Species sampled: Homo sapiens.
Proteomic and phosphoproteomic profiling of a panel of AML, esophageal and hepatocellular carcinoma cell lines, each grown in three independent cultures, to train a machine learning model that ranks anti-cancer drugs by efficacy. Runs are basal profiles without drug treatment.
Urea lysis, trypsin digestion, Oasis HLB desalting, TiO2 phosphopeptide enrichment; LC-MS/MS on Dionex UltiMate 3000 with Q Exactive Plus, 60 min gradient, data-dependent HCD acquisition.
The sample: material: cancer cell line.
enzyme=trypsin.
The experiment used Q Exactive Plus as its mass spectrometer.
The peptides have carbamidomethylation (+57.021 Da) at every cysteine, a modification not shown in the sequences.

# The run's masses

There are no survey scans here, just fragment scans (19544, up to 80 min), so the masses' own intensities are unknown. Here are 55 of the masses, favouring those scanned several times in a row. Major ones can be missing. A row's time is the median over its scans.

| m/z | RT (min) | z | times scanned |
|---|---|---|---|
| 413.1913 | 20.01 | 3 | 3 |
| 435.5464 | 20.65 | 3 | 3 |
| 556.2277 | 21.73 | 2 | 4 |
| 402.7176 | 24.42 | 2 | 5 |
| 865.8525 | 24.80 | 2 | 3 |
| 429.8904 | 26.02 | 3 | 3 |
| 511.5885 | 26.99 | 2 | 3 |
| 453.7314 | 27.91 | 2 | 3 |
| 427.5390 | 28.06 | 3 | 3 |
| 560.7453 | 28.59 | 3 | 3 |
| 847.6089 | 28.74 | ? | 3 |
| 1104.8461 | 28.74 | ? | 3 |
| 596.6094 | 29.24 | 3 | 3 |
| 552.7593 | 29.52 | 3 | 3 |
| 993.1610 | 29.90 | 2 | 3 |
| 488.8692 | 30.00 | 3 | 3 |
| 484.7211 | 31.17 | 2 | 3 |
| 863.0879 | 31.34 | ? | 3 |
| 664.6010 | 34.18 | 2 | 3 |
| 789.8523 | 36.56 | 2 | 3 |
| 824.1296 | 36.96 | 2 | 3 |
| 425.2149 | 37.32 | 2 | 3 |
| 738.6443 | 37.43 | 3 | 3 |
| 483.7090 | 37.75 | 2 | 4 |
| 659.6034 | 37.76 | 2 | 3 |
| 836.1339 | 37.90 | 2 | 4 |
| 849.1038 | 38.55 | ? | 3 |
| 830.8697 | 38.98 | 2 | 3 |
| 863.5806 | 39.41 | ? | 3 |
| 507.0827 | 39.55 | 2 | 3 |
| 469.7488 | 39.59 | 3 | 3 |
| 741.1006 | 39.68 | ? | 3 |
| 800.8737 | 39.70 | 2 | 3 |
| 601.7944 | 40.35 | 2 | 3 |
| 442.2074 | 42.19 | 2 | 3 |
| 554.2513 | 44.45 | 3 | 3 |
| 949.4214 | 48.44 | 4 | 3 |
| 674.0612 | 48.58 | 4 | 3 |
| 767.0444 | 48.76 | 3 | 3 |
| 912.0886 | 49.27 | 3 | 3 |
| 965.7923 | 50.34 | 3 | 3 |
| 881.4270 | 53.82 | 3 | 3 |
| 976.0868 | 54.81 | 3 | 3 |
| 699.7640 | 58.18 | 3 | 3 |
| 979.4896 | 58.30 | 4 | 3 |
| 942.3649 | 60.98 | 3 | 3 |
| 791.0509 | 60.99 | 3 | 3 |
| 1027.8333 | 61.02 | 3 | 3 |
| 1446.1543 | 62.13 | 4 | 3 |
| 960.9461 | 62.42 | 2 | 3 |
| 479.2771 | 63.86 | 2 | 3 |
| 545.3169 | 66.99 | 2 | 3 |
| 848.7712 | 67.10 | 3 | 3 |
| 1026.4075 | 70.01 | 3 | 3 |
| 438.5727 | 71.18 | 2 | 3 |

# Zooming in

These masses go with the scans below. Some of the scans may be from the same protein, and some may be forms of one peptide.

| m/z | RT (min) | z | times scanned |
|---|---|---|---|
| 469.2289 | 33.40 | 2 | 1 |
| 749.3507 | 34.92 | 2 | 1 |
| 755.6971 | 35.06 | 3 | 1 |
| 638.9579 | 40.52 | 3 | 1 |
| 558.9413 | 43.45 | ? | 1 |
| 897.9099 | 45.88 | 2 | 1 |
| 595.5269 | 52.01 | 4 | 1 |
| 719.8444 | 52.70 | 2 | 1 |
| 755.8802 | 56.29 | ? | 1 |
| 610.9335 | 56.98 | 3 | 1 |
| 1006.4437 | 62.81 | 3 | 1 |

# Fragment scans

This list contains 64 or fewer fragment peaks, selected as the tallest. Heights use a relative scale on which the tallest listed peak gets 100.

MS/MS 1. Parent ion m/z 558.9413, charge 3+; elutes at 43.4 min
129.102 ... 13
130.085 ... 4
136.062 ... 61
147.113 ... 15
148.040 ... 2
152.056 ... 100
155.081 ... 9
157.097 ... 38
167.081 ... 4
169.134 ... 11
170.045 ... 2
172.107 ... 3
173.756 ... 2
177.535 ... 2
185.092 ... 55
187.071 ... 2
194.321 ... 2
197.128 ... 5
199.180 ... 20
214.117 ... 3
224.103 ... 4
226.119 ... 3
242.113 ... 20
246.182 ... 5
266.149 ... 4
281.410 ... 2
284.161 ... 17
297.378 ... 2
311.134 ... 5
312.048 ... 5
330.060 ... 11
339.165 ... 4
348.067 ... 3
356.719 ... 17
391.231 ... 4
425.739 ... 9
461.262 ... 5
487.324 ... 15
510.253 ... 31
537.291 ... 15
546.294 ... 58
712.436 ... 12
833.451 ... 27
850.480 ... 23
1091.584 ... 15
Peak identities: 147.113 is y1 +K, 246.182 is y2 +V, 487.324 is y4 +LQ, 712.436 is y6 +PQ, 356.719 is y6^2+, 185.092 is b2 +SP, 284.161 is b3 +V, 129.102 is y1-18, 130.085 is y1-17, 391.231 is y7-98^2+, 167.081 is b2-18, 266.149 is b3-18, 157.097 is a2, 224.103 is internal-SPG-18, 242.113 is internal-SPG, 339.165 is internal-PSPG
Top hit: SPVPSPGSSS(+79.97)PQLQVK
Assignment confidence: 70%
Alternative assignments: SPVPS(+79.97)PGSSSPQLQVK, 10%; other, 20%
The fragments leave the site open.
Source protein: MICAL-like protein 1 (MICALL1, Q8N3F8), if the peptide is right

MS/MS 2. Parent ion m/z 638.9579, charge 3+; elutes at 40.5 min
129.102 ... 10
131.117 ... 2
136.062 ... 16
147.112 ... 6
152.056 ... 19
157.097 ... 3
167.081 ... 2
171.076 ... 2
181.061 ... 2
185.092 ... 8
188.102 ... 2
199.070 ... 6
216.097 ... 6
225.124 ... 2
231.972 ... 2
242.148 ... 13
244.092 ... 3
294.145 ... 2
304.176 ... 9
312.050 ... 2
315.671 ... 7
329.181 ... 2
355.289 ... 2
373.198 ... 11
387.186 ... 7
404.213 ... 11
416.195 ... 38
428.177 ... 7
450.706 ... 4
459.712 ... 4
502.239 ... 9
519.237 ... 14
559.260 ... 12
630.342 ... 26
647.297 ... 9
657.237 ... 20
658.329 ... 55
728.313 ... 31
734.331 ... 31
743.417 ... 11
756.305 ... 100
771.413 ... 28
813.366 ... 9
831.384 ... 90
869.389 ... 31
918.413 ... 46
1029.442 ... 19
Peak identities: 147.112 is y1 +K, 404.213 is y3 +QE, 519.237 is y4 +D, 647.297 is y5 +Q, 734.331 is y6 +S, 831.384 is y7 +P, 416.195 is y7^2+, 918.413 is y8 +S, 459.712 is y8^2+, 658.329 is y12^2+, 304.176 is b2 +RF, 657.237 is b5 +S(+79.97)EG, 756.305 is b6 +V, 869.389 is b7 +L, 129.102 is y1-18, 387.186 is y3-17, 813.366 is y7-18, 450.706 is y8-18^2+, 1029.442 is y9-17, 373.198 is b3-98, 502.239 is b4-98, 559.260 is b5-98, 771.413 is b7-98, 728.313 is a6, 157.097 is internal-GV, 167.081 is internal-SP-18, 185.092 is internal-SP, 188.102 is internal-QS-28, 216.097 is internal-QS, 242.148 is internal-LQ, 244.092 is internal-QD, 329.181 is internal-LQS, 428.177 is internal-PSQD
Top hit: RFS(+79.97)EGVLQSPSQDQEK
Assignment confidence: 99%
Source protein: 182 kDa tankyrase-1-binding protein (TNKS1BP1, Q9C0C2)

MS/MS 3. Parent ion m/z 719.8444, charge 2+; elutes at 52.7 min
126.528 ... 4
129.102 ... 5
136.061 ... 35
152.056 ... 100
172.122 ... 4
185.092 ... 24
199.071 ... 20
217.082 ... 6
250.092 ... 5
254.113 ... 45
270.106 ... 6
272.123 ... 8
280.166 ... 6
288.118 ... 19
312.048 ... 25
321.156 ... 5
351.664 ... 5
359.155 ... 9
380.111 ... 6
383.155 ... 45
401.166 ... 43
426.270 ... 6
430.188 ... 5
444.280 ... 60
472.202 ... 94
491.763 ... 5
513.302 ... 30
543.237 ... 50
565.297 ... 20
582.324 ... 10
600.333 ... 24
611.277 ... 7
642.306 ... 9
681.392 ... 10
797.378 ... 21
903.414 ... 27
Peak identities: 444.280 is y4, 611.277 is y5 +S(+79.97), 797.378 is y7 +VS, 185.092 is b2 +(+42.01)-AA, 272.123 is b3 +S, 401.166 is b4 +E, 472.202 is b5 +A, 543.237 is b6 +A, 642.306 is b7 +V, 129.102 is y1-18, 426.270 is y4-18, 513.302 is y5-98, 600.333 is y6-98, 254.113 is b3-18, 383.155 is b4-18, 199.071 is internal-SE-18, 217.082 is internal-SE, 270.106 is internal-ASE-18, 288.118 is internal-ASE, 359.155 is internal-ASEA
Top hit: (+42.01)-AASEAAVVSS(+79.97)PSLK
Assignment confidence: 98%
Source protein: Pseudouridylate synthase TRUB1 (TRUB1, Q8WWH5)

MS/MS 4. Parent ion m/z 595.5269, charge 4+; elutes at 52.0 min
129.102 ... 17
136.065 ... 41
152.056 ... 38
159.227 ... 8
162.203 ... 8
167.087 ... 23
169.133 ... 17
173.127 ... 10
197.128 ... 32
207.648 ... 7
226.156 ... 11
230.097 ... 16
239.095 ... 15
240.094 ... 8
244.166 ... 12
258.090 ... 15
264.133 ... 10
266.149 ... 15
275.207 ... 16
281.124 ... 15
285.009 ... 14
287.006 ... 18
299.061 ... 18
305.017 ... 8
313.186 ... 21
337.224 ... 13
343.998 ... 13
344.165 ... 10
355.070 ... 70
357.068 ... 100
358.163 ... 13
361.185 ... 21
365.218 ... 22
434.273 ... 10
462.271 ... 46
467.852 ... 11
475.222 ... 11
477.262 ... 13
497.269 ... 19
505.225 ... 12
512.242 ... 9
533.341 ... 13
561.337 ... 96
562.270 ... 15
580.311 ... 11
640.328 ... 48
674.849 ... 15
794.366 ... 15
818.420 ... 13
Peak identities: 244.166 is y2 +PK, 475.222 is y9^2+, 197.128 is b2 +VP, 365.218 is b4 +PA, 462.271 is b5 +P, 561.337 is b6 +V, 818.420 is b8 +PC, 129.102 is y1-18, 226.156 is y2-18, 313.186 is y3-98, 497.269 is y5-98, 169.133 is a2, 337.224 is a4, 434.273 is a5, 533.341 is a6, 266.149 is internal-PPA
Top hit: VPPAPVPCPPPS(+79.97)PGPSAVPSS(+79.97)PK
Assignment confidence: 80%
Alternative assignments: VPPAPVPCPPPSPGPS(+79.97)AVPSS(+79.97)PK, 5%; other, 15%
The fragments leave the site open.
Source protein: BAG family molecular chaperone regulator 3 (BAG3, O95817)

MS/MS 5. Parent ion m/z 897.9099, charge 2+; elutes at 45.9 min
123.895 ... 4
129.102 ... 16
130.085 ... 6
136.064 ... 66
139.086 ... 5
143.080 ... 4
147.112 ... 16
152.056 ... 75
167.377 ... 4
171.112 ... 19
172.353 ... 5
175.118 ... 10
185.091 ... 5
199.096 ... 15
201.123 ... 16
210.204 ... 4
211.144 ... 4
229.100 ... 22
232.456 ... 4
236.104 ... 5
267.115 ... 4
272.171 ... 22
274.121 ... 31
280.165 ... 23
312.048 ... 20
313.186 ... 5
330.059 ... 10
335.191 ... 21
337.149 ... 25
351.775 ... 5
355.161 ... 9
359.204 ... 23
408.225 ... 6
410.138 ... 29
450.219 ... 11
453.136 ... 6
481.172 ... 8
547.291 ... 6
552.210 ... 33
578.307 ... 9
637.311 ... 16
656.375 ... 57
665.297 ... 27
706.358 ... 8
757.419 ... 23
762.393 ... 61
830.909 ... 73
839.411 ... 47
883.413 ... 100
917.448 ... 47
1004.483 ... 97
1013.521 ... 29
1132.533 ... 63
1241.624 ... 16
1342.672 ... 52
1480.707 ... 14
Peak identities: 175.118 is y1 +R, 272.171 is y2 +P, 359.204 is y3 +S, 656.375 is y6 +PSL, 757.419 is y7 +T, 917.448 is y8 +C, 1004.483 is y9 +S, 1132.533 is y10 +Q, 1342.672 is y12 +PL, 453.136 is b4, 450.219 is y8-18^2+, 706.358 is y13-18^2+, 355.161 is b4-98
Top hit: T(+79.97)PSSPLQSCTPSLSPR
Assignment confidence: 55%
Alternative assignments: TPSS(+79.97)PLQSCTPSLSPR, 35%
The fragments leave the site open.
Source protein: Adrenocortical dysplasia protein homolog (ACD, Q96AP0)

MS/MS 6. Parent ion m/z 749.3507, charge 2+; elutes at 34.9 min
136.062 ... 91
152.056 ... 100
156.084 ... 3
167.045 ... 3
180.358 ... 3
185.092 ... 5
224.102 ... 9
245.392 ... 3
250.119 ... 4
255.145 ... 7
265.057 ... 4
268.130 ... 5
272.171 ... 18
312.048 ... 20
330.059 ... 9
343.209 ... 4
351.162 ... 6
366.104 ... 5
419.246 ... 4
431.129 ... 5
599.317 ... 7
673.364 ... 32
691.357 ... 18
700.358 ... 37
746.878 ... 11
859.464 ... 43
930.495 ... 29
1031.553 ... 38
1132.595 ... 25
Peak identities: 272.171 is y2 +PR, 343.209 is y3 +A, 673.364 is y7, 859.464 is y9 +SV, 930.495 is y10 +A, 1031.553 is y11 +T, 1132.595 is y12 +T, 265.057 is b2 +S(+79.97)P, 366.104 is b3 +T, 255.145 is y2-17, 268.130 is b3-98, 700.358 is precursor-98^2+
Top hit: S(+79.97)PTTTASVSATAAPR
Assignment confidence: 95%
Source protein: ETS-related transcription factor Elf-2 (ELF2, Q15723)

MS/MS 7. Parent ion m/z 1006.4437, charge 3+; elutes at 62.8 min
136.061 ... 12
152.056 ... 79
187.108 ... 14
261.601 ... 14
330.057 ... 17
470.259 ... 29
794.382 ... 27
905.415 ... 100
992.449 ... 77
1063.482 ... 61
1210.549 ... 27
Peak identities: 905.415 is y8, 992.449 is y9 +S, 1063.482 is y10 +A, 1210.549 is y11 +F, 187.108 is b2 +SV
Top hit: SVITYS(+79.97)PTTGTCQMSLFASPTSSEEQK
Assignment confidence: 30%
Alternative assignments: SVITYSPTTGTCQMS(+79.97)LFASPTSSEEQK, 10%; SVITY(+79.97)SPTTGTCQMSLFASPTSSEEQK, 5%; SVIT(+79.97)YSPTTGTCQMSLFASPTSSEEQK, 5%; other, 50%
The fragments leave the site open.
Source protein: Centromere protein R (ITGB3BP, Q13352), if the peptide is right

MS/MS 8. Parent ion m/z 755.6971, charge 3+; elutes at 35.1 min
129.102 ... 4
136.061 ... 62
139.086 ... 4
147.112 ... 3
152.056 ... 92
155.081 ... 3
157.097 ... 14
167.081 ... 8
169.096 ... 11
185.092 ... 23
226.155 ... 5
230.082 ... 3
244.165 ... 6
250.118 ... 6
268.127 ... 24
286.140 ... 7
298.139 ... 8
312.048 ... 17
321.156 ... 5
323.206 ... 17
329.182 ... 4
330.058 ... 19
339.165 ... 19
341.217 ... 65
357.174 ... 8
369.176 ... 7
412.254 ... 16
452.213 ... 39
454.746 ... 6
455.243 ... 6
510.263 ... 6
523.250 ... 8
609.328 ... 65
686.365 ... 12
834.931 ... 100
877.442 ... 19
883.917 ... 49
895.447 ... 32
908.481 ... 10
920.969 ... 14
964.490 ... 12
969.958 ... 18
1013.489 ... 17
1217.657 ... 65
Peak identities: 147.112 is y1 +K, 244.165 is y2 +P, 341.217 is y3 +P, 412.254 is y4 +A, 895.447 is y9, 1217.657 is y12 +PPK, 609.328 is y12^2+, 883.917 is y17^2+, 969.958 is y19^2+ +TA, 129.102 is y1-18, 226.155 is y2-18, 323.206 is y3-18, 877.442 is y9-18, 686.365 is y14-98^2+, 834.931 is y17-98^2+, 920.969 is y19-98^2+, 964.490 is y20-98^2+, 155.081 is internal-PG, 157.097 is internal-PS-28, 167.081 is internal-PS-18, 169.096 is internal-AP, 185.092 is internal-PS, 268.127 is internal-PST-18, 286.140 is internal-PST, 298.139 is internal-PAE, 357.174 is internal-APST, 369.176 is internal-APAE
Top hit: AAPSTAPAEAT(+79.97)PPKPGEAEAPPK
Assignment confidence: 90%
Source protein: BAG family molecular chaperone regulator 3 (BAG3, O95817)

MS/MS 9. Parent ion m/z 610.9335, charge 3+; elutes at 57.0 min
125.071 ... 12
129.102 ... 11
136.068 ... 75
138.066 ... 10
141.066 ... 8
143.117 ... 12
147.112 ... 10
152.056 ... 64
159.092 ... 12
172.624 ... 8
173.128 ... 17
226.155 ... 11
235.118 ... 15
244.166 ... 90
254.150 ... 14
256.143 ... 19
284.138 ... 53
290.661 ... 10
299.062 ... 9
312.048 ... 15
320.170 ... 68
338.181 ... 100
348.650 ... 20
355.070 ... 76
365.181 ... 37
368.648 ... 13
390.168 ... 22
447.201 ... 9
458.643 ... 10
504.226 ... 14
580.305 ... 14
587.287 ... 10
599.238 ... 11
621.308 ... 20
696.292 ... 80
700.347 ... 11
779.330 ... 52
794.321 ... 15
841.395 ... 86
Peak identities: 147.112 is y1 +K, 244.166 is y2 +P, 599.238 is y5 +TSS(+79.97), 696.292 is y6 +P, 348.650 is y6^2+, 338.181 is b3 +SLH, 621.308 is b5 +PW, 841.395 is b7 +YG, 794.321 is b13^2+, 129.102 is y1-18, 226.155 is y2-18, 779.330 is y7-98, 390.168 is y7-98^2+, 320.170 is b3-18, 173.128 is a2, 235.118 is internal-HP, 256.143 is internal-PW-28, 284.138 is internal-PW, 447.201 is internal-PWY, 159.092 is W immonium
Top hit: SLHPWYGIT(+79.97)PTSS(+79.97)PK
Assignment confidence: 75%
Alternative assignments: SLHPWYGIT(+79.97)PTS(+79.97)SPK, 15%; SLHPWYGIT(+79.97)PT(+79.97)SSPK, 5%
The fragments leave the site open.
Source protein: MICAL-like protein 1 (MICALL1, Q8N3F8)

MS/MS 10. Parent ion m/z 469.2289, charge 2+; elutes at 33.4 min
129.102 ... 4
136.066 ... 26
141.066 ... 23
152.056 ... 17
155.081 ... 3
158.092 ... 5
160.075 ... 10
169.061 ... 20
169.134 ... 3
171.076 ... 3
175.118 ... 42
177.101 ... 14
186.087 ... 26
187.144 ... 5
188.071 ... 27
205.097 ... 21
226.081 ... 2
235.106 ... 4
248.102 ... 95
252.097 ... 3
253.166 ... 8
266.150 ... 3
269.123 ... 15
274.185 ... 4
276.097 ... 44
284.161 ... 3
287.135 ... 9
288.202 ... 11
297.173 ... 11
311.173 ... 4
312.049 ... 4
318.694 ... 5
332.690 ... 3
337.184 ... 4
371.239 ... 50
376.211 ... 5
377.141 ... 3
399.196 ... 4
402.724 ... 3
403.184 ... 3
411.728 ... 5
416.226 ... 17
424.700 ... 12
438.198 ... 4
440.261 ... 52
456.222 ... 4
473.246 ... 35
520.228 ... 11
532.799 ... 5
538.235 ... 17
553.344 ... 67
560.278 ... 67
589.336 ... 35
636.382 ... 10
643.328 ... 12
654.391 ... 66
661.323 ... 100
Peak identities: 175.118 is y1 +R, 274.185 is y2 +V, 371.239 is y3 +P, 538.235 is y4 +S(+79.97), 186.087 is b2 +AN, 287.135 is b3 +T, 440.261 is y4-98, 520.228 is y4-18, 553.344 is y5-98, 654.391 is y6-98, 424.700 is y7-18^2+, 169.061 is b2-17, 269.123 is b3-18, 158.092 is a2
Top hit: ANTLS(+79.97)PVR
Assignment confidence: 99%
Source protein: Inactive tyrosine-protein kinase PEAK1 (PEAK1, Q9H792)

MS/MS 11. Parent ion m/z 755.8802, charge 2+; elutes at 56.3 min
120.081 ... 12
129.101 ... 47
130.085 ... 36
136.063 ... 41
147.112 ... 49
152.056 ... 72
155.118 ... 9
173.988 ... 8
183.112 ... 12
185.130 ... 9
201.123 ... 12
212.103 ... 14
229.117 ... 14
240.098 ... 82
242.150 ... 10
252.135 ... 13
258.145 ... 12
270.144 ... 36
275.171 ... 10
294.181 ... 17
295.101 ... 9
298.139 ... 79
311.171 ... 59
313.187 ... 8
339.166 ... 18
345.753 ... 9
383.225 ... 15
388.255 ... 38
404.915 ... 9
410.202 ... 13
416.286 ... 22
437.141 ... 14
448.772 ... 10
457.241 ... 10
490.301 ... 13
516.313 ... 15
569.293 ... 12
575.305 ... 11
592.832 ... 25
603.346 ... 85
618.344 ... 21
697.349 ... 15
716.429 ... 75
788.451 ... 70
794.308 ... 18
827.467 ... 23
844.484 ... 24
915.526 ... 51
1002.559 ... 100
Peak identities: 147.112 is y1 +K, 275.171 is y2 +Q, 388.255 is y3 +L, 516.313 is y4 +Q, 603.346 is y5 +S, 716.429 is y6 +L, 844.484 is y7 +Q, 915.526 is y8 +A, 1002.559 is y9 +S, 229.117 is b2 +ID, 129.101 is y1-18, 130.085 is y1-17, 258.145 is y2-17, 827.467 is y7-17, 592.832 is y11-98^2+, 298.139 is b3-98, 569.293 is b6-98, 697.349 is b7-98, 201.123 is a2, 242.150 is internal-QL, 313.187 is internal-AQL, 457.241 is internal-QLSQ
Top hit: IDS(+79.97)LSAQLSQLQK
Assignment confidence: 99%
Source protein: Prelamin-A/C (LMNA, P02545)

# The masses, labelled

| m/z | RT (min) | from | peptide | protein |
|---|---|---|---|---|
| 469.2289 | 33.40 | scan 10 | ANTLS(+79.97)PVR | PEAK1 |
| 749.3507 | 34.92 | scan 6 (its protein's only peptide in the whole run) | S(+79.97)PTTTASVSATAAPR | ELF2 (rests on one peptide) |
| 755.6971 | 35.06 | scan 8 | AAPSTAPAEAT(+79.97)PPKPGEAEAPPK | BAG3 |
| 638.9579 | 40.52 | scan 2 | RFS(+79.97)EGVLQSPSQDQEK | TNKS1BP1 |
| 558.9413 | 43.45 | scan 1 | SPVPSPGSSS(+79.97)PQLQVK (uncertain) | MICALL1, if the peptide is right |
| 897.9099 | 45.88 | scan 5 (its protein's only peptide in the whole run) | T(+79.97)PSSPLQSCTPSLSPR (site uncertain) | ACD (rests on one peptide) |
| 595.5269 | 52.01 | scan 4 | VPPAPVPCPPPS(+79.97)PGPSAVPSS(+79.97)PK (site uncertain) | BAG3 |
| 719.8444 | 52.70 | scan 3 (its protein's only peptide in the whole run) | (+42.01)-AASEAAVVSS(+79.97)PSLK | TRUB1 (rests on one peptide) |
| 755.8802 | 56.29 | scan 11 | IDS(+79.97)LSAQLSQLQK | LMNA |
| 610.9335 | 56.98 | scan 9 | SLHPWYGIT(+79.97)PTSS(+79.97)PK (site uncertain) | MICALL1 |
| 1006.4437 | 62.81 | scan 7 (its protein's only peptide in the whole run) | SVITYS(+79.97)PTTGTCQMSLFASPTSSEEQK (only a guess) | ITGB3BP, if the peptide is right (rests on one peptide) |

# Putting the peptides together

- Scans 4 and 8: 2 peptides of BAG family molecular chaperone regulator 3 (BAG3, O95817). These scans cover residues 366-388 and 396-418 of its 575 residues.